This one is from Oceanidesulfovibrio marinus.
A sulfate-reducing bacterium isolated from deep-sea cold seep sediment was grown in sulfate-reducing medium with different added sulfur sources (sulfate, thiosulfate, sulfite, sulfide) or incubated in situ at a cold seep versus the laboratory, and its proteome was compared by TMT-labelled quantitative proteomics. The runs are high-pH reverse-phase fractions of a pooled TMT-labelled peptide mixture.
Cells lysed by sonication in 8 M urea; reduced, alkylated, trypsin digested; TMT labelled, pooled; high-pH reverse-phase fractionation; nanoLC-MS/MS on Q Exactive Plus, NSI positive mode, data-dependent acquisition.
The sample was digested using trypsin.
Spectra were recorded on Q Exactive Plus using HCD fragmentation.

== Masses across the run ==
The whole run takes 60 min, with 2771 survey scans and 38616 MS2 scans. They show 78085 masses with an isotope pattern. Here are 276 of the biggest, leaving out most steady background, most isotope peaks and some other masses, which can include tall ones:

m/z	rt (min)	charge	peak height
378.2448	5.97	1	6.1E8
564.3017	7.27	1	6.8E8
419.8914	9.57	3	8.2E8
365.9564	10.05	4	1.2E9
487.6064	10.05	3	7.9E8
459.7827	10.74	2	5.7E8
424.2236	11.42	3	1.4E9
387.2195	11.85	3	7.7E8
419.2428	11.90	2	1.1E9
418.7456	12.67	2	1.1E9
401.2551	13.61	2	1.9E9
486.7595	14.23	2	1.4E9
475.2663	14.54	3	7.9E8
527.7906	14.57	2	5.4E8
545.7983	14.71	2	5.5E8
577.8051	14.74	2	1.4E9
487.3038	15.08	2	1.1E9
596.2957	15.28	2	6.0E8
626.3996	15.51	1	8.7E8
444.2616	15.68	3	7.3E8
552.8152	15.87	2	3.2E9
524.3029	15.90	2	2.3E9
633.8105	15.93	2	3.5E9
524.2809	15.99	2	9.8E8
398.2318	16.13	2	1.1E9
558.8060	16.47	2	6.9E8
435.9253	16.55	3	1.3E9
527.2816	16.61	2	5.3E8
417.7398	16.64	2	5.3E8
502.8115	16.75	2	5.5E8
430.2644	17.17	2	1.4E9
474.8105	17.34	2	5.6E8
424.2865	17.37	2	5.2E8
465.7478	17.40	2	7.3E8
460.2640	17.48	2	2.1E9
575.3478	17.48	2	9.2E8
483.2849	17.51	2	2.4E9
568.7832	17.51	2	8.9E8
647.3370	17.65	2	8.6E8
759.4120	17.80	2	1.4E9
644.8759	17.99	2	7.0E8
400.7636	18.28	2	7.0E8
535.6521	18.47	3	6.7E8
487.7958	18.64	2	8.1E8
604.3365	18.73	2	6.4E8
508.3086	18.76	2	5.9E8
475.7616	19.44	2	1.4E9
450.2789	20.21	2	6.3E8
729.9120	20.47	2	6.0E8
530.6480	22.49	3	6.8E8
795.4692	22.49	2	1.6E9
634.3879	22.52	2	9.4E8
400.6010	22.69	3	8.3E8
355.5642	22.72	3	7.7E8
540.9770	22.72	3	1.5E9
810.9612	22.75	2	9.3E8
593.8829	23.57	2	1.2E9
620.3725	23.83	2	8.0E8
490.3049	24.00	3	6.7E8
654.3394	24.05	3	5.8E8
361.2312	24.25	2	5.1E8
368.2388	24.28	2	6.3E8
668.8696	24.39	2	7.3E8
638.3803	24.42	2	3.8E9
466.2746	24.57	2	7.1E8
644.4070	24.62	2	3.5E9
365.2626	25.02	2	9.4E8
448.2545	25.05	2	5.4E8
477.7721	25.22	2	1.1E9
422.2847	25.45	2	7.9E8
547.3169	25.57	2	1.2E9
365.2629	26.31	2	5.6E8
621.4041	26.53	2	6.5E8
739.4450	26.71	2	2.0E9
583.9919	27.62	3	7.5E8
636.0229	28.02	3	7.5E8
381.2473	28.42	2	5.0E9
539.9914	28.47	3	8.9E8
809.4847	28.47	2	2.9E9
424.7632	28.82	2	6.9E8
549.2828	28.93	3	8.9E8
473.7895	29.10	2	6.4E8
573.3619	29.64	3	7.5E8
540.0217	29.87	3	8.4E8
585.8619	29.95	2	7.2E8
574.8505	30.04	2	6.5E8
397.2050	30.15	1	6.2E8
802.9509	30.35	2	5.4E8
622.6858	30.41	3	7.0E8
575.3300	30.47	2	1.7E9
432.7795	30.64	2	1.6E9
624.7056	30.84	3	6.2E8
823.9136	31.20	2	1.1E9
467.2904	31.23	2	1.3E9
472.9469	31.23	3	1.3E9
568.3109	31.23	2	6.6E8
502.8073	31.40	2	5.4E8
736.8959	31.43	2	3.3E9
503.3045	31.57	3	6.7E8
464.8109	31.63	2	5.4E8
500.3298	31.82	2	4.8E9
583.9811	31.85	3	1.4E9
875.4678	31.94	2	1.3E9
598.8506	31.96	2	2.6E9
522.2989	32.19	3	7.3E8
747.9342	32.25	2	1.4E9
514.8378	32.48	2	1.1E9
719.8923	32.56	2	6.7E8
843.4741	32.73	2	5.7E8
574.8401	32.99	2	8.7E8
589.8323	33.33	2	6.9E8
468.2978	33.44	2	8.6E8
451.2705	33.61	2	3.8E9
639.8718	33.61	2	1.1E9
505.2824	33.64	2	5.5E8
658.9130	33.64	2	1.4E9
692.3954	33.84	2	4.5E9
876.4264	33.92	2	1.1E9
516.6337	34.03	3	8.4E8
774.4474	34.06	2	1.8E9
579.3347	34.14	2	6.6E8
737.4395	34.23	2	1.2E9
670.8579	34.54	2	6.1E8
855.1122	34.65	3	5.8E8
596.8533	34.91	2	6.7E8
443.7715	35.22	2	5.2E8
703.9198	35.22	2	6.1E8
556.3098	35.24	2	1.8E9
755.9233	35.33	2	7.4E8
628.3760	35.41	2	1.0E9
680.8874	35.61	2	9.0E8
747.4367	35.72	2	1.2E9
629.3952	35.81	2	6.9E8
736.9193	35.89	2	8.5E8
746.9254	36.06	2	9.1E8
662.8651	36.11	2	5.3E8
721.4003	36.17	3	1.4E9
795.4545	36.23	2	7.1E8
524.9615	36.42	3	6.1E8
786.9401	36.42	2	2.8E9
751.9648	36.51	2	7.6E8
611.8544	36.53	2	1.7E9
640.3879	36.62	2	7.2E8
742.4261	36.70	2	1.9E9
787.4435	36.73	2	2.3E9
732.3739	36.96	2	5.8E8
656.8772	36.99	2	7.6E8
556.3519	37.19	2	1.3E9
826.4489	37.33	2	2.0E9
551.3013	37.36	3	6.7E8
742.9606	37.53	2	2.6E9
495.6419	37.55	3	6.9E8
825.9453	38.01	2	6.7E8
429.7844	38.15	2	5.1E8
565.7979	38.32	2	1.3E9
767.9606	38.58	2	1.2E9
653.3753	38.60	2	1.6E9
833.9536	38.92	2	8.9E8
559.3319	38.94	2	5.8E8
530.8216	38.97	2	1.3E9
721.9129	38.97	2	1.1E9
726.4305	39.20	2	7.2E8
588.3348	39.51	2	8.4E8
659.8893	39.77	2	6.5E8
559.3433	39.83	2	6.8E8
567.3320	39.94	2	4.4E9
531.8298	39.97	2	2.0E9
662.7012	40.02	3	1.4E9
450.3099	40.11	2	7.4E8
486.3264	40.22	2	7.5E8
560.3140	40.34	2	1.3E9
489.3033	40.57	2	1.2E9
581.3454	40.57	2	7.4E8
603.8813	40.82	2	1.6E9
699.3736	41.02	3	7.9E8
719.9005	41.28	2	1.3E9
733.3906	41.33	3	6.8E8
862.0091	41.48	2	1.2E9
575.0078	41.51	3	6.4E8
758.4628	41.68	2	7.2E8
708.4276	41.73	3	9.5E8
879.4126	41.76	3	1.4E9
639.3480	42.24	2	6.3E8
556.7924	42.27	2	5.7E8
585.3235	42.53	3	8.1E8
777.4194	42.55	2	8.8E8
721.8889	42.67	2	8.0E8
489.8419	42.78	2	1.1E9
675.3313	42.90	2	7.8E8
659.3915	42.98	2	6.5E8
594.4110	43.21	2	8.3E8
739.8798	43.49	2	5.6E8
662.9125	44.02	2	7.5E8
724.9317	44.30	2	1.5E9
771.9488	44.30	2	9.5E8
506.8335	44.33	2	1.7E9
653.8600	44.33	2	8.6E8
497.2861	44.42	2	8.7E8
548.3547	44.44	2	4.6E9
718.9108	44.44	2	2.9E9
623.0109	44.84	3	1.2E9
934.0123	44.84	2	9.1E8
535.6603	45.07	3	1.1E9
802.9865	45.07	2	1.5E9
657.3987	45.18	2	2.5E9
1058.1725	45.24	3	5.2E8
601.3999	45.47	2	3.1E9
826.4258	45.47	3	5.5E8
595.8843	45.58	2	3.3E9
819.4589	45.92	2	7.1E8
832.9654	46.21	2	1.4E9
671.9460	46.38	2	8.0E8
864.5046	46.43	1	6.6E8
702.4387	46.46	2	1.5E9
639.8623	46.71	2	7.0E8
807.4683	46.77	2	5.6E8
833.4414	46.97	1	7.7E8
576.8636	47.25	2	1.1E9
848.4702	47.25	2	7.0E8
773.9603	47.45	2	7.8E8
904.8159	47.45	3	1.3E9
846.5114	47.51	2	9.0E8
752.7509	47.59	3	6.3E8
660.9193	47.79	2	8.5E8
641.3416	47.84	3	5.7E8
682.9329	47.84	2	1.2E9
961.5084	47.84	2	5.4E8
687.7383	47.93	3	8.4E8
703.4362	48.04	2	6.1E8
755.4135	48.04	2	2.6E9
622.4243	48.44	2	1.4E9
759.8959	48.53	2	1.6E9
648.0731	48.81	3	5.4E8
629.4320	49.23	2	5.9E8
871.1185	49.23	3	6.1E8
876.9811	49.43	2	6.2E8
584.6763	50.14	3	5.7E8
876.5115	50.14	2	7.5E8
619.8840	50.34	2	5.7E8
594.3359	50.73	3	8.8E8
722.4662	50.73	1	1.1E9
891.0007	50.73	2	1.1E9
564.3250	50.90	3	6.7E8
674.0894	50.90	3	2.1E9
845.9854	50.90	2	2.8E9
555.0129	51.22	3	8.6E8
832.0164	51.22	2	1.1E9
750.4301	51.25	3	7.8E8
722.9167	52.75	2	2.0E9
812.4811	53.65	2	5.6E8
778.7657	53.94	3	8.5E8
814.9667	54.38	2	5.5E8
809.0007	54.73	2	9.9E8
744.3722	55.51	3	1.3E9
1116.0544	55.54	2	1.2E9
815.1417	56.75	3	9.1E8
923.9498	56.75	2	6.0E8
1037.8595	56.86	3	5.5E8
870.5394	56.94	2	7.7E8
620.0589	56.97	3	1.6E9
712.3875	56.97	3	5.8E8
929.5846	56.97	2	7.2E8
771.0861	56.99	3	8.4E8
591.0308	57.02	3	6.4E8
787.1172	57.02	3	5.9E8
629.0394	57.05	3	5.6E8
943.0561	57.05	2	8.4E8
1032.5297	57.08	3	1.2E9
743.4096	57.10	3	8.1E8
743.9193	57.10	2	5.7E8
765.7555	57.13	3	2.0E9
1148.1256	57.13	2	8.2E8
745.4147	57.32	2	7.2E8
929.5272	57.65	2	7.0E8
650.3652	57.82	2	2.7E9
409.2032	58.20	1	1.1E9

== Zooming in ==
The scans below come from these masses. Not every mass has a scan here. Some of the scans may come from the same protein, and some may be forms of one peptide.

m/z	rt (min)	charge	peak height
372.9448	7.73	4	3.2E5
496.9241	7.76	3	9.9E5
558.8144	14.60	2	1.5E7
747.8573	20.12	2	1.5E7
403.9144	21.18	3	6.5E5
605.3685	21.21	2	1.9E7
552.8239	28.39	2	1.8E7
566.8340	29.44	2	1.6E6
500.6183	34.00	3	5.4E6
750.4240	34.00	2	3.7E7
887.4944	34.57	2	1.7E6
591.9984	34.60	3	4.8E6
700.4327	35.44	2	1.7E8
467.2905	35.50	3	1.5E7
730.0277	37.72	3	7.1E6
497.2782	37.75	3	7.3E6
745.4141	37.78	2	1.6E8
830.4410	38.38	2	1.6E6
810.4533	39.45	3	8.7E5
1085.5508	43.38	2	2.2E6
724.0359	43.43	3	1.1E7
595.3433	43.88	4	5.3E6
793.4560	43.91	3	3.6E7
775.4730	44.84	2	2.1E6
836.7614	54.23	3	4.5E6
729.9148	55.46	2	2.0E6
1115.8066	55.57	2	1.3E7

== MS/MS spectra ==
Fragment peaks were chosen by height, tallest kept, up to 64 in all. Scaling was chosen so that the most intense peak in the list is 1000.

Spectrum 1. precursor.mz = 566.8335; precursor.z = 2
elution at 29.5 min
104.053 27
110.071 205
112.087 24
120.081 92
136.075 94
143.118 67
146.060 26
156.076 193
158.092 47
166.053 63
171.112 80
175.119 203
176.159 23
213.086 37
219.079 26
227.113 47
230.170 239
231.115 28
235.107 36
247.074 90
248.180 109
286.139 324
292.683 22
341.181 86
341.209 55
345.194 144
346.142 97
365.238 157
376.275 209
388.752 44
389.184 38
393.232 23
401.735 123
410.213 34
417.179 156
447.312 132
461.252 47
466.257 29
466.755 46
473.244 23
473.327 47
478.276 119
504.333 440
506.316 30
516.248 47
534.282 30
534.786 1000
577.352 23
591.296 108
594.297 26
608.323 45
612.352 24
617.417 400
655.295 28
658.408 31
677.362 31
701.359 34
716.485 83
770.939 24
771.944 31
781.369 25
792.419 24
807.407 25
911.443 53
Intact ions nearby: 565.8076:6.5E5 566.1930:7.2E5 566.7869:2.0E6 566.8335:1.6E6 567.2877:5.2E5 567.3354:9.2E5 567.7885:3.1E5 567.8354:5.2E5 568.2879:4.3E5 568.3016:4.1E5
Proposed peptide: AVDMVIGAK(tmt) (confident)
From: isocitrate dehydrogenase (NADP(+)) (E8L03_10170, A0ABX6NFC1)
Peak assignments: 376.28 -> y1; 447.31 -> y2; 504.33 -> y3; 617.42 -> y4; 716.49 -> y5; 171.11 -> b2; 286.14 -> b3; 417.18 -> b4; 516.25 -> b5; 143.12 -> a2; 389.18 -> a4; 346.14 -> VDM internal; 104.05 -> imm(M); 230.17 -> tag ion

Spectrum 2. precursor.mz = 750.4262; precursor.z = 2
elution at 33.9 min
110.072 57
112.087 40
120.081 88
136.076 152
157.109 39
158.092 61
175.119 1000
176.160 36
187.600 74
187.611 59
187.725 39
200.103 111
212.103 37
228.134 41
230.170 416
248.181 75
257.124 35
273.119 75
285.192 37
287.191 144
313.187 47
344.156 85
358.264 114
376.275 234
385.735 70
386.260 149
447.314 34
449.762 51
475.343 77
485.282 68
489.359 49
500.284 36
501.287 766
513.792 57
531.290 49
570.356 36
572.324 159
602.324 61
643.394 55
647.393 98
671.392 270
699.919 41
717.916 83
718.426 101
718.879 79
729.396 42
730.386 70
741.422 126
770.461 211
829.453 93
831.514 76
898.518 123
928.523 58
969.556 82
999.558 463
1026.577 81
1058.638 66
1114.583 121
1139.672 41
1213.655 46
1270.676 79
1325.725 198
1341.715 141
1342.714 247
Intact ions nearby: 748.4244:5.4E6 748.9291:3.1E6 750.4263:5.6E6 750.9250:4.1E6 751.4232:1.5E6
Proposed peptide: (tmt)-GVDAVVQAGLADR (confident)
From: ABC transporter substrate-binding protein (E8L03_15610, A0ABX6NI63)
Peak assignments: 175.12 -> y1; 531.29 -> y5; 602.32 -> y6; 730.39 -> y7; 829.45 -> y8; 928.52 -> y9; 999.56 -> y10; 500.28 -> y10++; 1114.58 -> y11; 1213.66 -> y12; 287.19 -> b1; 386.26 -> b2; 501.29 -> b3; 572.32 -> b4; 671.39 -> b5; 770.46 -> b6; 898.52 -> b7; 969.56 -> b8; 1026.58 -> b9; 1139.67 -> b10; 1325.73 -> b12; 157.11 -> y1-H2O; 158.09 -> y1-NH3; 273.12 -> y2-NH3; 344.16 -> y3-NH3; 358.26 -> a2; 643.39 -> a5; 741.42 -> parent-H2O++; 200.10 -> QA internal; 228.13 -> VQ internal; 257.12 -> QAG internal; 313.19 -> AGLA internal; 112.09 -> imm(R-NH3); 230.17 -> tag ion

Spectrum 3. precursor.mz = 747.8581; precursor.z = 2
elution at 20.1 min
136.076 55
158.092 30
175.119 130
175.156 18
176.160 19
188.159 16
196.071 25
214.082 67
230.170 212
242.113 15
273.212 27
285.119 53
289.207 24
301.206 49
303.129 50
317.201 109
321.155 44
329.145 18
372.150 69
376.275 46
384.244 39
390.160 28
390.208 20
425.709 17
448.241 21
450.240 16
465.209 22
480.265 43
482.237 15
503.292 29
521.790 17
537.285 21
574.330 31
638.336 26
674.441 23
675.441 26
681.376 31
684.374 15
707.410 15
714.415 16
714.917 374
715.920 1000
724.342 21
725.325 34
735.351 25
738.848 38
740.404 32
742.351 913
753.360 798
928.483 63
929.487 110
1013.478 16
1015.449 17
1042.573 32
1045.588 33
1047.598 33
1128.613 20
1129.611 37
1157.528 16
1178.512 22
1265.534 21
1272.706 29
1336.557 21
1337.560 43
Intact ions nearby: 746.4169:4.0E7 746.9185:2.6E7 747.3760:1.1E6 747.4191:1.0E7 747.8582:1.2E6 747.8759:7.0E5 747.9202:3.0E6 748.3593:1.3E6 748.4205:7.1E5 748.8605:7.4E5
Proposed peptide: (tmt)-SYGTDPYGSYR (confident)
From: DUF3179 domain-containing protein (E8L03_06015, A0ABX6ND27)
Peak assignments: 175.12 -> y1; 482.24 -> y4; 742.35 -> y6; 1015.45 -> y9; 1178.51 -> y10; 317.20 -> b1; 480.27 -> b2; 537.29 -> b3; 638.34 -> b4; 753.36 -> b5; 1013.48 -> b7; 1157.53 -> b9; 158.09 -> y1-NH3; 321.16 -> y2-NH3; 465.21 -> y4-NH3; 724.34 -> y6-H2O; 725.33 -> y6-NH3; 735.35 -> b5-H2O; 289.21 -> a1; 738.85 -> parent-H2O++; 136.08 -> imm(Y); 230.17 -> tag ion

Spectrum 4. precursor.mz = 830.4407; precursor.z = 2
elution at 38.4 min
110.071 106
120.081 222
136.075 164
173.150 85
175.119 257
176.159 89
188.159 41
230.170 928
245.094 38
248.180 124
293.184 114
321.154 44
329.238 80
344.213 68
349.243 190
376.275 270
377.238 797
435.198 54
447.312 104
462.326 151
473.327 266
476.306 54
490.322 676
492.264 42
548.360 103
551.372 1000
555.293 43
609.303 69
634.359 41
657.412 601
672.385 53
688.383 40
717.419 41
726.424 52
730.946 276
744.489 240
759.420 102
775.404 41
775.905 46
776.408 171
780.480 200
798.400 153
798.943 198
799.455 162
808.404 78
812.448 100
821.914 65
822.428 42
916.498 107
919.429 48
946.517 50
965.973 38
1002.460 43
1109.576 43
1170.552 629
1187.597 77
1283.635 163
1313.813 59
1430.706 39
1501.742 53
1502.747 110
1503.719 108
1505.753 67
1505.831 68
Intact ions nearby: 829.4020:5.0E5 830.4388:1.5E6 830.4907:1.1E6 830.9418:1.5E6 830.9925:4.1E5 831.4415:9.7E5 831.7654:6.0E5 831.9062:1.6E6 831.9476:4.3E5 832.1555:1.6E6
Proposed peptide: (tmt)-FLPASSNYVNYR (confident)
From: asparagine synthase (glutamine-hydrolyzing) (asnB, A0ABX6NJ52)
Peak assignments: 175.12 -> y1; 1002.46 -> y8; 1170.55 -> y10; 1283.64 -> y11; 377.24 -> b1; 490.32 -> b2; 946.52 -> b7; 1109.58 -> b8; 321.15 -> y2-NH3; 435.20 -> y3-NH3; 349.24 -> a1; 462.33 -> a2; 120.08 -> imm(F); 136.08 -> imm(Y); 230.17 -> tag ion

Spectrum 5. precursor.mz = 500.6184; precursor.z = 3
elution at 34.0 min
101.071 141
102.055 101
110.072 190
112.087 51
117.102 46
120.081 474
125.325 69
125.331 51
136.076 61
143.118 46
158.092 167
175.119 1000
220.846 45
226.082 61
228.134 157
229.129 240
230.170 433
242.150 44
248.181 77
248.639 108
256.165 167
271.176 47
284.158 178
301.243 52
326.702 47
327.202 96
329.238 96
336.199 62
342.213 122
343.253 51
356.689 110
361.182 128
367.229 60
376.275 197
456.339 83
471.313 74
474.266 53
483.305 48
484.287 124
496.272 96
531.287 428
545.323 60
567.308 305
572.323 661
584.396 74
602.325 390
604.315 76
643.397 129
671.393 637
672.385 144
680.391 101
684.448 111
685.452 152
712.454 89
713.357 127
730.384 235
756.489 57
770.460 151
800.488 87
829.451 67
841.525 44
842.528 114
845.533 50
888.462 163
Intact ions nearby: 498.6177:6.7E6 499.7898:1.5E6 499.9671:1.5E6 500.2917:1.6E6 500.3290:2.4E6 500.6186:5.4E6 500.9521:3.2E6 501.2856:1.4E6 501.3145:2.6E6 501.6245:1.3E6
The same neutral mass as scan 2, in a different charge state and at about the same time. Shared peaks include that scan's b4, b5, b6, y1, y5, y6, y7 and y8.
Proposed peptide: (tmt)-GVDAVVQAGLADR (confident)
From: ABC transporter substrate-binding protein (E8L03_15610, A0ABX6NI63)
Peak assignments: 175.12 -> y1; 361.18 -> y3; 474.27 -> y4; 531.29 -> y5; 602.33 -> y6; 730.38 -> y7; 829.45 -> y8; 572.32 -> b4; 671.39 -> b5; 770.46 -> b6; 158.09 -> y1-NH3; 713.36 -> y7-NH3; 356.69 -> y7-H2O++; 643.40 -> a5; 228.13 -> VQ internal; 242.15 -> AGL internal; 327.20 -> VVQ internal; 101.07 -> imm(Q); 112.09 -> imm(R-NH3); 230.17 -> tag ion

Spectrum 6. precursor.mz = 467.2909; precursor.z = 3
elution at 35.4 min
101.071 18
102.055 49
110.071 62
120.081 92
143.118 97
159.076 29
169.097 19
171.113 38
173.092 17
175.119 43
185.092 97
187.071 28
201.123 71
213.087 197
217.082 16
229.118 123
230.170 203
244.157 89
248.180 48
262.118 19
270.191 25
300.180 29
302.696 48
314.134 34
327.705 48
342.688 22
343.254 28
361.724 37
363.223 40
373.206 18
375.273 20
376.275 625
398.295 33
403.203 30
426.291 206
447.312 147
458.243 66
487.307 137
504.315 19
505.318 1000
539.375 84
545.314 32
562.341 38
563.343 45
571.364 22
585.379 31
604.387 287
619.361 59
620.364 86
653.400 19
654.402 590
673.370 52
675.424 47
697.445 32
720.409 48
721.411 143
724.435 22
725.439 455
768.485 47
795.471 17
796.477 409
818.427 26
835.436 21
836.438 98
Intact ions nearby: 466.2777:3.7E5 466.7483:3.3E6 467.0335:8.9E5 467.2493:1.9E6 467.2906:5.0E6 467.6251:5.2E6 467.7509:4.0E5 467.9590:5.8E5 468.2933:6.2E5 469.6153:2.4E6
Proposed peptide: (tmt)-PVIDAAVEK(tmt) (confident)
From: isocitrate dehydrogenase (NADP(+)) (E8L03_10170, A0ABX6NFC1)
Peak assignments: 376.28 -> y1; 505.32 -> y2; 604.39 -> y3; 302.70 -> y3++; 675.42 -> y4; 426.29 -> b2; 539.38 -> b3; 654.40 -> b4; 725.44 -> b5; 796.48 -> b6; 487.31 -> y2-H2O; 244.16 -> y2-H2O++; 398.30 -> a2; 697.45 -> a5; 768.49 -> a6; 143.12 -> AV-CO internal; 159.08 -> DA-CO internal; 171.11 -> AV internal; 187.07 -> DA internal; 201.12 -> ID-CO internal; 229.12 -> ID internal; 102.06 -> imm(E); 230.17 -> tag ion

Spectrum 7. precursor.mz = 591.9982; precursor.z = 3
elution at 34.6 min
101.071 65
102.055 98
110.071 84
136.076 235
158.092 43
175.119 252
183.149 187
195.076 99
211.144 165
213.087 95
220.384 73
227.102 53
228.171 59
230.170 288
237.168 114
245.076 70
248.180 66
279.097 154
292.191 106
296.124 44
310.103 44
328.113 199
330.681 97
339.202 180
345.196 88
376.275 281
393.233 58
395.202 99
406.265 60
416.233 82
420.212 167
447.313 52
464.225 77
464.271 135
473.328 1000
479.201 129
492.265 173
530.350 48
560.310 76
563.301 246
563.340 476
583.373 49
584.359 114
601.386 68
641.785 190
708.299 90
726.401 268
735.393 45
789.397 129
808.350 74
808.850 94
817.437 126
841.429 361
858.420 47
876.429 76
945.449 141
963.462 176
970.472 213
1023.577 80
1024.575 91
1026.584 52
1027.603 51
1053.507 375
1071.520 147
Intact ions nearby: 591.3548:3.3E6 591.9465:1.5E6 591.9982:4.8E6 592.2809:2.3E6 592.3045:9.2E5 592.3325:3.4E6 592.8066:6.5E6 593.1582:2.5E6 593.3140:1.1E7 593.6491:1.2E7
Proposed peptide: (tmt)-GEFPESSPLQPK(tmt) (confident)
From: Pyruvate, water dikinase (DQK91_09765, A0A6P1ZKS1)
Peak assignments: 376.28 -> y1; 473.33 -> y2; 237.17 -> y2++; 601.39 -> y3; 406.27 -> y5++; 416.23 -> b2; 563.30 -> b3; 789.40 -> b5; 876.43 -> b6; 963.46 -> b7; 583.37 -> y3-H2O; 584.36 -> y3-NH3; 735.39 -> y11-H2O++; 858.42 -> b6-H2O; 945.45 -> b7-H2O; 339.20 -> PLQ internal; 101.07 -> imm(Q); 102.06 -> imm(E); 230.17 -> tag ion

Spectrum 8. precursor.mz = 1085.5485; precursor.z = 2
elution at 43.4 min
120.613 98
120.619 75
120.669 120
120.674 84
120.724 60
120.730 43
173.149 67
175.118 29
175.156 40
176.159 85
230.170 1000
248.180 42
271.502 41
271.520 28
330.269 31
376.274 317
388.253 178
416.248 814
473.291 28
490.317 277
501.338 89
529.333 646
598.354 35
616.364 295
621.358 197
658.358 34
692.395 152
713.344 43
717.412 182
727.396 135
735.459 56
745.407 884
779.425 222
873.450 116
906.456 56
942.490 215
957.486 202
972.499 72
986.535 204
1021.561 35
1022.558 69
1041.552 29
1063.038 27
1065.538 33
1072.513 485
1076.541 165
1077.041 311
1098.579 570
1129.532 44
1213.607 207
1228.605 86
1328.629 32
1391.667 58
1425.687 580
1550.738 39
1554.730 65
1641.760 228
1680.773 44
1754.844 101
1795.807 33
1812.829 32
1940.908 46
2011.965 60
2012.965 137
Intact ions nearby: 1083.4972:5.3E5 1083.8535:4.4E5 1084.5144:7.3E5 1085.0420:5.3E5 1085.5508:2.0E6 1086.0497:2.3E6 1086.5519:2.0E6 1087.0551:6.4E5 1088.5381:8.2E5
Proposed peptide: (tmt)-WISEPDDGVYSAMNK(tmt) (confident)
From: Glycosyltransferase (E8L03_13080, A0ABX6NGP6)
Peak assignments: 376.27 -> y1; 490.32 -> y2; 621.36 -> y3; 692.40 -> y4; 779.43 -> y5; 942.49 -> y6; 1041.55 -> y7; 1098.58 -> y8; 1213.61 -> y9; 1328.63 -> y10; 1425.69 -> y11; 713.34 -> y11++; 1554.73 -> y12; 1641.76 -> y13; 1754.84 -> y14; 416.25 -> b1; 529.33 -> b2; 616.36 -> b3; 745.41 -> b4; 957.49 -> b6; 1072.51 -> b7; 1129.53 -> b8; 1228.61 -> b9; 1391.67 -> b10; 1680.77 -> b13; 473.29 -> y2-NH3; 598.35 -> b3-H2O; 727.40 -> b4-H2O; 388.25 -> a1; 501.34 -> a2; 717.41 -> a4; 1076.54 -> parent-H2O++; 1077.04 -> parent-NH3++; 230.17 -> tag ion

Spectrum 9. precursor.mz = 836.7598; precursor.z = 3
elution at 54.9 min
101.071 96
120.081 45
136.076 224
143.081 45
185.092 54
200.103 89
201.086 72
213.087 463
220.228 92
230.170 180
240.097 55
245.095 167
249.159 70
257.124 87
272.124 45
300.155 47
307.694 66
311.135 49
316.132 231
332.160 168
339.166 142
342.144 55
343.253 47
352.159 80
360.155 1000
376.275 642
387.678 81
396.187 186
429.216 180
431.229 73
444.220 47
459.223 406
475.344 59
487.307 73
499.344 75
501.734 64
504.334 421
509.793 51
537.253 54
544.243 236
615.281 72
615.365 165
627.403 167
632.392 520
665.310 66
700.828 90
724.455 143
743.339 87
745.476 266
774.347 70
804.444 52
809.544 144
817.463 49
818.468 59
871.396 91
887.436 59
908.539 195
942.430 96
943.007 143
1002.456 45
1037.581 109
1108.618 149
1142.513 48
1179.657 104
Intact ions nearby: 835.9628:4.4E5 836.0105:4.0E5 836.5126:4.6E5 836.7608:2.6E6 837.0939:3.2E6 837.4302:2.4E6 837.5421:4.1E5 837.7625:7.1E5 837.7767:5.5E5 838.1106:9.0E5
Proposed peptide: unassigned

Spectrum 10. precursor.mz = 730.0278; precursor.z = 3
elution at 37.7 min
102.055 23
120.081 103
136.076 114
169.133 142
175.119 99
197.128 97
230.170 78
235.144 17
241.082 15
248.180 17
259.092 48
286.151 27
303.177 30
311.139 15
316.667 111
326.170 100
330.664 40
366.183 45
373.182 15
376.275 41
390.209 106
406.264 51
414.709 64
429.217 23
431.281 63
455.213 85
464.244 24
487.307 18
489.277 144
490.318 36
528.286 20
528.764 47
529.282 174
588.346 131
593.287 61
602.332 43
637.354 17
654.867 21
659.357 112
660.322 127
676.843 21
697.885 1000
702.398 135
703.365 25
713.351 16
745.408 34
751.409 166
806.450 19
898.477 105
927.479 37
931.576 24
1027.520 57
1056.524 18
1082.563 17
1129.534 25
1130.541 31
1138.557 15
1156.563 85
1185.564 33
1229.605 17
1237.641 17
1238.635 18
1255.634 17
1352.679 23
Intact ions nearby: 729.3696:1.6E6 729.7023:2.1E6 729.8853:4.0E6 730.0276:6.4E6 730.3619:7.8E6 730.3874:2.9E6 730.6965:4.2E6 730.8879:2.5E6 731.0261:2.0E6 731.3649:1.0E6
Proposed peptide: (tmt)-WISEPDDGVYSAM(ox)NK(tmt) via the M+2 peak (doubtful)
From: Glycosyltransferase (E8L03_13080, A0ABX6NGP6), if the peptide is right
Peak assignments: 376.28 -> y1; 490.32 -> y2; 637.35 -> y3; 529.28 -> y7++; 1229.61 -> y9; 745.41 -> b4; 1129.53 -> b8; 102.06 -> imm(E); 136.08 -> imm(Y); 230.17 -> tag ion; 1130.54 -> b8 13C

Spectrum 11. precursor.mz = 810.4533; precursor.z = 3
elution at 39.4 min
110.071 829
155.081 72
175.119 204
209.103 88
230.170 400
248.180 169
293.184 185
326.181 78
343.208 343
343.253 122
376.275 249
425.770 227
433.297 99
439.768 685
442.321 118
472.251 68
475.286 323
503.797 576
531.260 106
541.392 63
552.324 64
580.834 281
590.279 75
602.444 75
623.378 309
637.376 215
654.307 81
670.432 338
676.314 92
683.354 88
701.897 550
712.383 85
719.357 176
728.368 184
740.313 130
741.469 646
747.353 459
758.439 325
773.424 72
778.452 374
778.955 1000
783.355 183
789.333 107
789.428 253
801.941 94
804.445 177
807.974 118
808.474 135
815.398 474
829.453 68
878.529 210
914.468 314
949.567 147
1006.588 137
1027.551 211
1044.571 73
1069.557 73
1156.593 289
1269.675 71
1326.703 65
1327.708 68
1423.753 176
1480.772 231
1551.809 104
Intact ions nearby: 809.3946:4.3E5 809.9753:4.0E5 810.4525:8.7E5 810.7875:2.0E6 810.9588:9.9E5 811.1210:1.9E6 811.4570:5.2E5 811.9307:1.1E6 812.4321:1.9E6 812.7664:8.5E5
Proposed peptide: (tmt)-LVVEAHAGPGIELVSGQAEPAR (confident)
From: Pyruvate, water dikinase (DQK91_09765, A0A6P1ZKS1)
Peak assignments: 175.12 -> y1; 343.21 -> y3; 472.25 -> y4; 728.37 -> y7; 815.40 -> y8; 914.47 -> y9; 1027.55 -> y10; 1156.59 -> y11; 1269.68 -> y12; 1326.70 -> y13; 1423.75 -> y14; 712.38 -> y14++; 1480.77 -> y15; 1551.81 -> y16; 343.25 -> b1; 442.32 -> b2; 541.39 -> b3; 670.43 -> b4; 741.47 -> b5; 878.53 -> b6; 439.77 -> b6++; 949.57 -> b7; 475.29 -> b7++; 1006.59 -> b8; 503.80 -> b8++; 552.32 -> b9++; 580.83 -> b10++; 637.38 -> b11++; 701.90 -> b12++; 758.44 -> b13++; 807.97 -> b14++; 326.18 -> y3-NH3; 804.45 -> parent-H2O+++; 155.08 -> GP internal; 209.10 -> AH internal; 110.07 -> imm(H); 230.17 -> tag ion; 808.47 -> b14++ 13C; 1327.71 -> y13 13C

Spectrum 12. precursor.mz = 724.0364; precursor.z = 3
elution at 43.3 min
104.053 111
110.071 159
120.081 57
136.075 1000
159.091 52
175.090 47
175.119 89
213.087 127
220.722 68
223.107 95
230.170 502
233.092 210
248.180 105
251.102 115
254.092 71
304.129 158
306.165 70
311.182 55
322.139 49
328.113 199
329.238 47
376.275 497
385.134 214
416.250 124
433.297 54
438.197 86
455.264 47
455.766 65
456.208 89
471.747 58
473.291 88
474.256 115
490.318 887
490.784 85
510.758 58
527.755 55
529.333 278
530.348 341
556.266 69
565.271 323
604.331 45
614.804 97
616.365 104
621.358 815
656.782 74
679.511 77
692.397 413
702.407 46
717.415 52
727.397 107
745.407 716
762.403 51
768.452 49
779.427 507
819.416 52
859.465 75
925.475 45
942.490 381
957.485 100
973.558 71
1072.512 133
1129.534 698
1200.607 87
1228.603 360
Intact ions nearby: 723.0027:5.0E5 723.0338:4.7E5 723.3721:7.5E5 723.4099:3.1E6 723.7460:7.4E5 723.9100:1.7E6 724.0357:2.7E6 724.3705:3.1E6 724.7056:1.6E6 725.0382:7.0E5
The same neutral mass as scan 8, in a different charge state and at about the same time. The peaks in common include that scan's b8, b9, y1, y2, y3, y4, y5 and y6.
Proposed peptide: (tmt)-WISEPDDGVYSAMNK(tmt) (confident)
From: Glycosyltransferase (E8L03_13080, A0ABX6NGP6)
Peak assignments: 376.28 -> y1; 490.32 -> y2; 621.36 -> y3; 311.18 -> y3++; 692.40 -> y4; 779.43 -> y5; 942.49 -> y6; 471.75 -> y6++; 416.25 -> b1; 529.33 -> b2; 616.37 -> b3; 745.41 -> b4; 957.49 -> b6; 1072.51 -> b7; 1129.53 -> b8; 1228.60 -> b9; 473.29 -> y2-NH3; 604.33 -> y3-NH3; 762.40 -> y5-NH3; 727.40 -> b4-H2O; 717.42 -> a4; 1200.61 -> a9; 213.09 -> PD internal; 223.11 -> YS-CO internal; 233.09 -> YS-H2O internal; 251.10 -> YS internal; 304.13 -> YSA-H2O internal; 322.14 -> YSA internal; 328.11 -> PDD internal; 385.13 -> PDDG internal; 104.05 -> imm(M); 136.08 -> imm(Y); 159.09 -> imm(W); 230.17 -> tag ion

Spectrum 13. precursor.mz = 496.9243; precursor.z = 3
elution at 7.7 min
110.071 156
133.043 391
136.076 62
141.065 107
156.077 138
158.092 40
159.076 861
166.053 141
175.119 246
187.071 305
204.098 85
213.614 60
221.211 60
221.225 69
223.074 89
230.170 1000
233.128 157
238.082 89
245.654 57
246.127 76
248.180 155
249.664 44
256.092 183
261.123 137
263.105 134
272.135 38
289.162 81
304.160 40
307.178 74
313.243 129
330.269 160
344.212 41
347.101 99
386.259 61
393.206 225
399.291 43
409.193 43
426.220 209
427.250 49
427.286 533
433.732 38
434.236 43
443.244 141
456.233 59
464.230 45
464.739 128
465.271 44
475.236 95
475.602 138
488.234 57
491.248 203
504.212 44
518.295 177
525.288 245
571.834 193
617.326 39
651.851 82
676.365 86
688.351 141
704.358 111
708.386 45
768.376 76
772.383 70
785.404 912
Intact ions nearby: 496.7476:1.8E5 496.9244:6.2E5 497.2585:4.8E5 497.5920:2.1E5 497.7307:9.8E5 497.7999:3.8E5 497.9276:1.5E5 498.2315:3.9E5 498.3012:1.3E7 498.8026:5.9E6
Proposed peptide: DAC(cam)K(tmt)PYVHNR (confident)
From: ABC transporter substrate-binding protein (E8L03_15610, A0ABX6NI63)
Peak assignments: 175.12 -> y1; 289.16 -> y2; 426.22 -> y3; 213.61 -> y3++; 525.29 -> y4; 688.35 -> y5; 785.40 -> y6; 393.21 -> y6++; 571.83 -> y7++; 651.85 -> y8++; 187.07 -> b2; 347.10 -> b3; 704.36 -> b4; 158.09 -> y1-NH3; 272.14 -> y2-NH3; 409.19 -> y3-NH3; 768.38 -> y6-NH3; 159.08 -> a2; 676.37 -> a4; 491.25 -> parent-NH3+++; 233.13 -> PY-CO internal; 261.12 -> PY internal; 518.30 -> C(cam)K(tmt) internal; 110.07 -> imm(H); 133.04 -> imm(C(cam)); 136.08 -> imm(Y); 230.17 -> tag ion

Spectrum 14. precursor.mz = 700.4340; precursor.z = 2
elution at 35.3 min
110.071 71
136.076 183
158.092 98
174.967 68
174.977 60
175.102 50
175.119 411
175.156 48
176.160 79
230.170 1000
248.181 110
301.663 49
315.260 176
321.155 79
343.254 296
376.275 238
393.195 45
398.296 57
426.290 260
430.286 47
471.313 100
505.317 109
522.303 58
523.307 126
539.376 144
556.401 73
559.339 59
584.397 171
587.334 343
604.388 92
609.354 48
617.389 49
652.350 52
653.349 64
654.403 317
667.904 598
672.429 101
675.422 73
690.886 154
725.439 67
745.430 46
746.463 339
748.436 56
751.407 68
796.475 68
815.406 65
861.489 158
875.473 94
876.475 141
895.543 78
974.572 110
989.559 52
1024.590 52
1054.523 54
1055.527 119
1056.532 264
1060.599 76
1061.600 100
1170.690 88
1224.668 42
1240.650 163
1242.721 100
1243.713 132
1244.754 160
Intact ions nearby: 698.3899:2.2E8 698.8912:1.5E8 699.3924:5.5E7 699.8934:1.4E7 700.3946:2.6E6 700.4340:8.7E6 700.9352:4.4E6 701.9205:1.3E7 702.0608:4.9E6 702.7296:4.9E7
Same neutral mass as scan 6, at another charge and at about the same time. Recurring here: that scan's b3, b4, b5, b6, y1, y2, y3 and y4.
Proposed peptide: (tmt)-PVIDAAVEK(tmt) (confident)
From: isocitrate dehydrogenase (NADP(+)) (E8L03_10170, A0ABX6NFC1)
Peak assignments: 376.28 -> y1; 505.32 -> y2; 604.39 -> y3; 675.42 -> y4; 746.46 -> y5; 861.49 -> y6; 974.57 -> y7; 426.29 -> b2; 539.38 -> b3; 654.40 -> b4; 725.44 -> b5; 796.48 -> b6; 895.54 -> b7; 1024.59 -> b8; 398.30 -> a2; 230.17 -> tag ion

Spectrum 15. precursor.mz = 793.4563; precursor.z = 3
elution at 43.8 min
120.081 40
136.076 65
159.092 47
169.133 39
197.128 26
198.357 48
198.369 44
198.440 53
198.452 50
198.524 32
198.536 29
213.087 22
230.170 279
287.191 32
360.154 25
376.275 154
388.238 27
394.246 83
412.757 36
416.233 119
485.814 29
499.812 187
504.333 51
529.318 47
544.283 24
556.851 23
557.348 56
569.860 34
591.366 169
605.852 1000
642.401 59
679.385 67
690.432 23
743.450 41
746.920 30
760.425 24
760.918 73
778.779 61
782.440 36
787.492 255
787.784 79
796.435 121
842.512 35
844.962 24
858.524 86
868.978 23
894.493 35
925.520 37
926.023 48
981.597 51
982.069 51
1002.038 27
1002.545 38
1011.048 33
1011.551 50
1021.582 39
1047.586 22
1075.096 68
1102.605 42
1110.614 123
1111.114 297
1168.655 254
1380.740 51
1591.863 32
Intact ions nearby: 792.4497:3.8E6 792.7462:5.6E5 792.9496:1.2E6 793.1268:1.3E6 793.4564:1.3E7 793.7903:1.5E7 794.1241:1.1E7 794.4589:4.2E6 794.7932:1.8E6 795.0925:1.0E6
Proposed peptide: (tmt)-GEILTVRPDFYAPVSQK(tmt) (confident)
From: ABC transporter substrate-binding protein (E8L03_15610, A0ABX6NI63)
Peak assignments: 376.28 -> y1; 504.33 -> y2; 591.37 -> y3; 690.43 -> y4; 787.49 -> y5; 394.25 -> y5++; 858.52 -> y6; 1021.58 -> y7; 1168.66 -> y8; 1380.74 -> y10; 868.98 -> y13++; 925.52 -> y14++; 982.07 -> y15++; 287.19 -> b1; 416.23 -> b2; 529.32 -> b3; 642.40 -> b4; 743.45 -> b5; 842.51 -> b6; 499.81 -> b7++; 605.85 -> b9++; 679.39 -> b10++; 760.92 -> b11++; 1591.86 -> b12; 796.44 -> b12++; 844.96 -> b13++; 894.49 -> b14++; 1002.04 -> b16++; 981.60 -> b7-NH3; 388.24 -> a2; 787.78 -> parent-NH3+++; 169.13 -> PV-CO internal; 197.13 -> PV internal; 213.09 -> PD internal; 360.15 -> PDF internal; 120.08 -> imm(F); 136.08 -> imm(Y); 230.17 -> tag ion; 926.02 -> y14++ 13C; 1002.55 -> b16++ 13C

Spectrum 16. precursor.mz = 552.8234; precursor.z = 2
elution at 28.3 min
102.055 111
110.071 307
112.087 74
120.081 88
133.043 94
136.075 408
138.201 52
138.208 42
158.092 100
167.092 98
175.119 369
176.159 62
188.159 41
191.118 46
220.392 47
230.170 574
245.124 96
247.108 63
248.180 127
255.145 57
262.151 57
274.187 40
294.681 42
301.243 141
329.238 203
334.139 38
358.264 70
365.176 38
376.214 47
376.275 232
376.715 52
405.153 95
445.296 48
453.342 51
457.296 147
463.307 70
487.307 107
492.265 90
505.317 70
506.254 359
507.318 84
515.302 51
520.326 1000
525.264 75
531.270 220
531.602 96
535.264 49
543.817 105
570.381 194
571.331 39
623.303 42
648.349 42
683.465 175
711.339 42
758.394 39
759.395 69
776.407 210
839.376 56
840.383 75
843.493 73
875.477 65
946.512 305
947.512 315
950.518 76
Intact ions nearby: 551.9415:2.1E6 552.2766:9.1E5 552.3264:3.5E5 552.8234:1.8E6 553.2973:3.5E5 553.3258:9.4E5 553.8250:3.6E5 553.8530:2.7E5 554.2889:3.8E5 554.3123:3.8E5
Proposed peptide: (tmt)-VQILC(cam)SR (confident)
From: Serine hydroxymethyltransferase (glyA, A0ABX6NLR3)
Peak assignments: 175.12 -> y1; 262.15 -> y2; 535.26 -> y4; 648.35 -> y5; 776.41 -> y6; 329.24 -> b1; 457.30 -> b2; 570.38 -> b3; 683.47 -> b4; 843.49 -> b5; 158.09 -> y1-NH3; 245.12 -> y2-NH3; 405.15 -> y3-NH3; 758.39 -> y6-H2O; 301.24 -> a1; 543.82 -> parent-H2O++; 112.09 -> imm(R-NH3); 133.04 -> imm(C(cam)); 230.17 -> tag ion

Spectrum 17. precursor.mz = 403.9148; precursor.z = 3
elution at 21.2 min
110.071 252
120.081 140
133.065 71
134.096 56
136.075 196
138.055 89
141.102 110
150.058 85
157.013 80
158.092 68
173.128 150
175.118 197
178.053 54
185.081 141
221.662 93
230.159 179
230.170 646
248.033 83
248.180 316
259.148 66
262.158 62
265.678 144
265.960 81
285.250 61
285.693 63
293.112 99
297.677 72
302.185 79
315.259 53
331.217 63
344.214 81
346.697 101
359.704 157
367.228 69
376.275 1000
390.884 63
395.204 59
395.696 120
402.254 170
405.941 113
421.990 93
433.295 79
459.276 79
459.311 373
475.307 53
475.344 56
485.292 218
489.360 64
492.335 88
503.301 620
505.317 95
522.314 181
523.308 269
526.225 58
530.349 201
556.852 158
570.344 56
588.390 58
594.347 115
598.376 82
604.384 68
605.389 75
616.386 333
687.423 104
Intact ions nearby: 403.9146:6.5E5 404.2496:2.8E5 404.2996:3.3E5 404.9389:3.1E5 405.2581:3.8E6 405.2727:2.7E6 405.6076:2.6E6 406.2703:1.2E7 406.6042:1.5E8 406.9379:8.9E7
Proposed peptide: (tmt)-TATLAM(ox)K(tmt) (confident)
From: isocitrate dehydrogenase (NADP(+)) (E8L03_10170, A0ABX6NFC1)
Peak assignments: 376.28 -> y1; 523.31 -> y2; 262.16 -> y2++; 594.35 -> y3; 297.68 -> y3++; 331.22 -> b1; 402.25 -> b2; 503.30 -> b3; 616.39 -> b4; 687.42 -> b5; 459.31 -> y2-CH4SO; 230.16 -> y2-CH4SO++; 530.35 -> y3-CH4SO; 265.68 -> y3-CH4SO++; 485.29 -> b3-H2O; 598.38 -> b4-H2O; 475.31 -> a3; 588.39 -> a4; 230.17 -> tag ion

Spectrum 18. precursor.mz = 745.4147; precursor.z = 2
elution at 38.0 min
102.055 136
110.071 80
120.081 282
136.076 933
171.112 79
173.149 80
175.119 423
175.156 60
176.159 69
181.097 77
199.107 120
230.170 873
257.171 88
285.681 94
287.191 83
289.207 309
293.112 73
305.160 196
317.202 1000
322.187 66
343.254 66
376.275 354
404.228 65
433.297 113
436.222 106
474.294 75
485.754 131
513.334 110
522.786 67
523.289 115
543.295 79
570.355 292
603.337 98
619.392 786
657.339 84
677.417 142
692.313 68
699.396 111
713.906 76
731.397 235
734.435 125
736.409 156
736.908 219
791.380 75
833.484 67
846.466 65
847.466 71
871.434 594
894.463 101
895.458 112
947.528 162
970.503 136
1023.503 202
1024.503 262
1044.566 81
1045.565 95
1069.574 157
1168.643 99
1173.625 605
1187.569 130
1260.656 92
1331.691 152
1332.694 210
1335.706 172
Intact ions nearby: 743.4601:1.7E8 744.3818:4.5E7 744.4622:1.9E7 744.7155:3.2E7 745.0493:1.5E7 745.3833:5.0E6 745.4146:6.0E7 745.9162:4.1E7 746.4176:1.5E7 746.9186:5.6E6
Proposed peptide: (tmt)-SPENVDVVVFR (confident)
From: isocitrate dehydrogenase (NADP(+)) (E8L03_10170, A0ABX6NFC1)
Peak assignments: 175.12 -> y1; 322.19 -> y2; 619.39 -> y5; 833.48 -> y7; 947.53 -> y8; 1173.63 -> y10; 317.20 -> b1; 543.30 -> b3; 657.34 -> b4; 871.43 -> b6; 970.50 -> b7; 1069.57 -> b8; 1168.64 -> b9; 305.16 -> y2-NH3; 404.23 -> y3-NH3; 289.21 -> a1; 736.41 -> parent-H2O++; 102.06 -> imm(E); 120.08 -> imm(F); 230.17 -> tag ion; 736.91 -> parent-H2O++ 13C
Probably mixed in: (tmt)-LMEQYEYPTFEGHK(tmt) [z=3] - 376.28 -> y1; 474.29 -> b2; 513.33 -> y2; 570.36 -> y3; 603.34 -> b3; 699.40 -> y4; 731.40 -> b4; 846.47 -> y5; 894.46 -> b5; 1023.50 -> b6; 1044.57 -> y7

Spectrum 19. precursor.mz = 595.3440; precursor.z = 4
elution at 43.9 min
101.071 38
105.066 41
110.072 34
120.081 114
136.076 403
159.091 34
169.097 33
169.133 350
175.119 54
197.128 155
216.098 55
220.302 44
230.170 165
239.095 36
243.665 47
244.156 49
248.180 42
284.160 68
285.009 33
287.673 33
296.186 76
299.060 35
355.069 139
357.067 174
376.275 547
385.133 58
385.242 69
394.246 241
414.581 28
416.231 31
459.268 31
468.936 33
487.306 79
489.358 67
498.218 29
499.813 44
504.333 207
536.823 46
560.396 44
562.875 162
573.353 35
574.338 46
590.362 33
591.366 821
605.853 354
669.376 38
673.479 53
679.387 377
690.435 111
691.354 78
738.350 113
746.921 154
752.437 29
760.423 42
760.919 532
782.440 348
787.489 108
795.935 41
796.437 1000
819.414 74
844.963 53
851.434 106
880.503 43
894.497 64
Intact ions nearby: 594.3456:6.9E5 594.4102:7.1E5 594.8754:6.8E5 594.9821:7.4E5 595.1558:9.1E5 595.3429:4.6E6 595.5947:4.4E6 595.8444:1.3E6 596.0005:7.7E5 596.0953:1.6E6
The same neutral mass as scan 15, at another charge and at about the same time. Shared peaks include that scan's b13++, b14++, y1, y2, y3, y4, y5 and y5++.
Proposed peptide: (tmt)-GEILTVRPDFYAPVSQK(tmt) (confident)
From: ABC transporter substrate-binding protein (E8L03_15610, A0ABX6NI63)
Peak assignments: 376.28 -> y1; 504.33 -> y2; 591.37 -> y3; 296.19 -> y3++; 690.44 -> y4; 787.49 -> y5; 394.25 -> y5++; 416.23 -> b2; 499.81 -> b7++; 605.85 -> b9++; 679.39 -> b10++; 760.92 -> b11++; 796.44 -> b12++; 844.96 -> b13++; 894.50 -> b14++; 487.31 -> y2-NH3; 244.16 -> y2-NH3++; 573.35 -> y3-H2O; 574.34 -> y3-NH3; 287.67 -> y3-NH3++; 385.24 -> y5-H2O++; 169.10 -> AP internal; 169.13 -> PV-CO internal; 197.13 -> PV internal; 216.10 -> SQ internal; 284.16 -> PVS internal; 101.07 -> imm(Q); 120.08 -> imm(F); 136.08 -> imm(Y); 230.17 -> tag ion

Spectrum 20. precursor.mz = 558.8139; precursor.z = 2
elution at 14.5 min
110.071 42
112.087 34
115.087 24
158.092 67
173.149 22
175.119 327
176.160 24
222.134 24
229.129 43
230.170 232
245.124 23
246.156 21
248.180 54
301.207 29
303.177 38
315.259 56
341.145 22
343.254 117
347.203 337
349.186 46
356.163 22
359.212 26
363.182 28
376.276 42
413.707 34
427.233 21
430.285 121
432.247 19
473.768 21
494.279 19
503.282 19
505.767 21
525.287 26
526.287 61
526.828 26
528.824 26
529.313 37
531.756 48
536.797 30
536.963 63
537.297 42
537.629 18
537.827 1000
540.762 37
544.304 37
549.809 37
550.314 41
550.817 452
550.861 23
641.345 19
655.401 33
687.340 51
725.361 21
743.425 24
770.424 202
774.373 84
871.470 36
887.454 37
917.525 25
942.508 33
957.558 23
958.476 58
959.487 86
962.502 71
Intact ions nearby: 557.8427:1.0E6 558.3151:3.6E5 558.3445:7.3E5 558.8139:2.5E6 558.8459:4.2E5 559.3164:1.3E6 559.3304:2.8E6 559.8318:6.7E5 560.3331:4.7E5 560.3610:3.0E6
Proposed peptide: (tmt)-LSPQDTAR (confident)
From: Pyruvate, water dikinase (DQK91_09765, A0A6P1ZKS1)
Peak assignments: 175.12 -> y1; 246.16 -> y2; 347.20 -> y3; 687.34 -> y6; 774.37 -> y7; 343.25 -> b1; 430.29 -> b2; 655.40 -> b4; 770.42 -> b5; 871.47 -> b6; 942.51 -> b7; 158.09 -> y1-NH3; 229.13 -> y2-NH3; 315.26 -> a1; 549.81 -> parent-H2O++; 341.15 -> PQD internal; 112.09 -> imm(R-NH3); 230.17 -> tag ion; 550.31 -> parent-H2O++ 13C

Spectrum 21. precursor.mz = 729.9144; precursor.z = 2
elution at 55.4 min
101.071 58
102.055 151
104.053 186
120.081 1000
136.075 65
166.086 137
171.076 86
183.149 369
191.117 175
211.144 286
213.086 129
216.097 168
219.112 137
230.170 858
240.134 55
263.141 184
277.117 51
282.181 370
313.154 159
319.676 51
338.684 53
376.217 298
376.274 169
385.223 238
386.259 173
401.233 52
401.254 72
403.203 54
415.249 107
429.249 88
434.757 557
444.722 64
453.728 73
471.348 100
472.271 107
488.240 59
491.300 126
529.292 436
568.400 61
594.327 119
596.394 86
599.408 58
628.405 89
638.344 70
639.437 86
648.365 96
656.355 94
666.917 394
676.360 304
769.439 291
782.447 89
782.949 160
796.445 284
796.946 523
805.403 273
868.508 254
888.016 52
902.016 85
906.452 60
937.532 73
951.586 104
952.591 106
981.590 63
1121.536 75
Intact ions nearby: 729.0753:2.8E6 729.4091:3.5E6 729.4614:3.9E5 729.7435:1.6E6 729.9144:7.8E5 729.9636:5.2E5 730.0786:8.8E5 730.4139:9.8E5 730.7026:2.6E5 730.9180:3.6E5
Proposed peptide: (tmt)-ANPGSLVLSGAML (fairly confident)
From: isocitrate dehydrogenase (NADP(+)) (E8L03_10170, A0ABX6NFC1)
Peak assignments: 263.14 -> y2; 415.25 -> b2; 656.36 -> b5; 769.44 -> b6; 868.51 -> b7; 981.59 -> b8; 638.34 -> b5-H2O; 104.05 -> imm(M); 230.17 -> tag ion

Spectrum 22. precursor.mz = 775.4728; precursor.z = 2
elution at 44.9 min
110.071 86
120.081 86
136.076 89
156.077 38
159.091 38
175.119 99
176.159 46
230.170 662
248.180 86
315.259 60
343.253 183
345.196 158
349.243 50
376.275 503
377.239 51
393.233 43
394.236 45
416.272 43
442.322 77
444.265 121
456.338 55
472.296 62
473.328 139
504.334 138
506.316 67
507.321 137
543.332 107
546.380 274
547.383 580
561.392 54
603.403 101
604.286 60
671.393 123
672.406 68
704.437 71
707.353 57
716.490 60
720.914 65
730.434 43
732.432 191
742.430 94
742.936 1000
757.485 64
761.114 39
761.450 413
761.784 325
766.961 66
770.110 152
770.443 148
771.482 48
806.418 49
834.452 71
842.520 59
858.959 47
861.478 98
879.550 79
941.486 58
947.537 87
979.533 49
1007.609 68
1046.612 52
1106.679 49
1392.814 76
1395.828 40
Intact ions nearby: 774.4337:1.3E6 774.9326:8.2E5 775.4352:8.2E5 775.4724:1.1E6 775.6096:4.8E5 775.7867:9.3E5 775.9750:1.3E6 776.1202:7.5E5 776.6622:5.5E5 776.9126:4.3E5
Proposed peptide: (tmt)-DVVQYLVQK(tmt) (confident)
From: Polyhydroxybutyrate depolymerase (E8L03_13310, A0ABX6NJE5)
Peak assignments: 376.28 -> y1; 504.33 -> y2; 603.40 -> y3; 716.49 -> y4; 879.55 -> y5; 1007.61 -> y6; 1106.68 -> y7; 345.20 -> b1; 444.27 -> b2; 543.33 -> b3; 671.39 -> b4; 834.45 -> b5; 947.54 -> b6; 1046.61 -> b7; 416.27 -> a2; 766.96 -> parent-NH3++; 136.08 -> imm(Y); 230.17 -> tag ion

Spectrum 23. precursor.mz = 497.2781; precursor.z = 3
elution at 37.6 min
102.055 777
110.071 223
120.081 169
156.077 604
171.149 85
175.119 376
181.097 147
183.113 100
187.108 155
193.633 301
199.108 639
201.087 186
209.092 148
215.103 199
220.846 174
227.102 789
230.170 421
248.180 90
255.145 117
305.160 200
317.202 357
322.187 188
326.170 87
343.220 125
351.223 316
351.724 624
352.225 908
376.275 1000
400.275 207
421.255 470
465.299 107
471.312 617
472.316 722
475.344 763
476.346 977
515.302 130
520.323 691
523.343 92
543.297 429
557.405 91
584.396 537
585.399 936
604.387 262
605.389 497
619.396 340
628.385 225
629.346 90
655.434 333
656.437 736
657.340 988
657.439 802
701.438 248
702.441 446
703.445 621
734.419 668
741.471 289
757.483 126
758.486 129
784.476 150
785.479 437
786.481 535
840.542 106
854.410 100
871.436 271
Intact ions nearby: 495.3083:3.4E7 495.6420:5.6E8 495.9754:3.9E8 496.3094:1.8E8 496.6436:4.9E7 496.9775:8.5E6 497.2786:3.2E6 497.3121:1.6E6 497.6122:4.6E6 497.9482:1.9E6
Same neutral mass as scan 18, at another charge and at about the same time. Shared peaks include scan 18's b1, b3, b4, b6, y1, y2 and y5.
Proposed peptide: (tmt)-SPENVDVVVFR (confident)
From: isocitrate dehydrogenase (NADP(+)) (E8L03_10170, A0ABX6NFC1)
Peak assignments: 175.12 -> y1; 322.19 -> y2; 421.26 -> y3; 520.32 -> y4; 619.40 -> y5; 734.42 -> y6; 317.20 -> b1; 543.30 -> b3; 657.34 -> b4; 871.44 -> b6; 305.16 -> y2-NH3; 854.41 -> b6-NH3; 515.30 -> a3; 629.35 -> a4; 102.06 -> imm(E); 120.08 -> imm(F); 230.17 -> tag ion

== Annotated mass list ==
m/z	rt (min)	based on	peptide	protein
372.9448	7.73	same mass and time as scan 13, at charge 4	DAC(cam)K(tmt)PYVHNR	ABC transporter substrate-binding protein (A0ABX6NI63)
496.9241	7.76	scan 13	DAC(cam)K(tmt)PYVHNR	ABC transporter substrate-binding protein (A0ABX6NI63)
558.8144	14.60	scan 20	(tmt)-LSPQDTAR	Pyruvate, water dikinase (A0A6P1ZKS1)
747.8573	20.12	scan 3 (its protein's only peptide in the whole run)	(tmt)-SYGTDPYGSYR	DUF3179 domain-containing protein (A0ABX6ND27) (rests on one peptide)
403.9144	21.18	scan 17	(tmt)-TATLAM(ox)K(tmt)	isocitrate dehydrogenase (NADP(+)) (A0ABX6NFC1)
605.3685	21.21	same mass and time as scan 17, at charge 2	(tmt)-TATLAM(ox)K(tmt)	isocitrate dehydrogenase (NADP(+)) (A0ABX6NFC1)
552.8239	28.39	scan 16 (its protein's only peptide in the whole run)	(tmt)-VQILC(cam)SR	glyA (rests on one peptide)
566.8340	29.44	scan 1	AVDMVIGAK(tmt)	isocitrate dehydrogenase (NADP(+)) (A0ABX6NFC1)
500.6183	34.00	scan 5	(tmt)-GVDAVVQAGLADR	ABC transporter substrate-binding protein (A0ABX6NI63)
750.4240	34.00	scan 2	(tmt)-GVDAVVQAGLADR	ABC transporter substrate-binding protein (A0ABX6NI63)
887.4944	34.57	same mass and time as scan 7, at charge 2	(tmt)-GEFPESSPLQPK(tmt)	Pyruvate, water dikinase (A0A6P1ZKS1)
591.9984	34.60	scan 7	(tmt)-GEFPESSPLQPK(tmt)	Pyruvate, water dikinase (A0A6P1ZKS1)
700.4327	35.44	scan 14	(tmt)-PVIDAAVEK(tmt)	isocitrate dehydrogenase (NADP(+)) (A0ABX6NFC1)
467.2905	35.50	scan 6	(tmt)-PVIDAAVEK(tmt)	isocitrate dehydrogenase (NADP(+)) (A0ABX6NFC1)
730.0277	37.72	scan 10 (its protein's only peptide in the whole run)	(tmt)-WISEPDDGVYSAM(ox)NK(tmt) via the M+2 peak (only a guess)	Glycosyltransferase (A0ABX6NGP6), if the peptide is right (rests on one peptide)
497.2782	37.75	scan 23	(tmt)-SPENVDVVVFR	isocitrate dehydrogenase (NADP(+)) (A0ABX6NFC1)
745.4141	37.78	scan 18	(tmt)-SPENVDVVVFR	isocitrate dehydrogenase (NADP(+)) (A0ABX6NFC1)
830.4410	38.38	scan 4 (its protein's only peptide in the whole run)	(tmt)-FLPASSNYVNYR	asnB (rests on one peptide)
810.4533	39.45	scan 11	(tmt)-LVVEAHAGPGIELVSGQAEPAR	Pyruvate, water dikinase (A0A6P1ZKS1)
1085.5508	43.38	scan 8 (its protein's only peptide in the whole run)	(tmt)-WISEPDDGVYSAMNK(tmt)	Glycosyltransferase (A0ABX6NGP6) (rests on one peptide)
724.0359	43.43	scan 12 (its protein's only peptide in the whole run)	(tmt)-WISEPDDGVYSAMNK(tmt)	Glycosyltransferase (A0ABX6NGP6) (rests on one peptide)
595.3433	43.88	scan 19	(tmt)-GEILTVRPDFYAPVSQK(tmt)	ABC transporter substrate-binding protein (A0ABX6NI63)
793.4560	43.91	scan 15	(tmt)-GEILTVRPDFYAPVSQK(tmt)	ABC transporter substrate-binding protein (A0ABX6NI63)
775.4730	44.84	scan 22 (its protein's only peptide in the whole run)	(tmt)-DVVQYLVQK(tmt)	Polyhydroxybutyrate depolymerase (A0ABX6NJE5) (rests on one peptide)
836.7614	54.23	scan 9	no label	-
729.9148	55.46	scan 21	(tmt)-ANPGSLVLSGAML	isocitrate dehydrogenase (NADP(+)) (A0ABX6NFC1)
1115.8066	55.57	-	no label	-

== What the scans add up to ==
- Scans 1, 6, 14, 17, 18, 21 and 23: 5 peptides of isocitrate dehydrogenase (NADP(+)) (E8L03_10170, A0ABX6NFC1). These scans cover residues 23-31, 68-74, 117-127, 317-329 and 345-353 of its 382 residues.
- Scans 2, 5, 13, 15 and 19: 3 peptides of ABC transporter substrate-binding protein (E8L03_15610, A0ABX6NI63). These scans cover residues 78-117 of its 277 residues.
- Scans 7, 11 and 20: 3 peptides of Pyruvate, water dikinase (DQK91_09765, A0A6P1ZKS1). These scans cover residues 228-249, 469-480 and 594-601 of its 737 residues.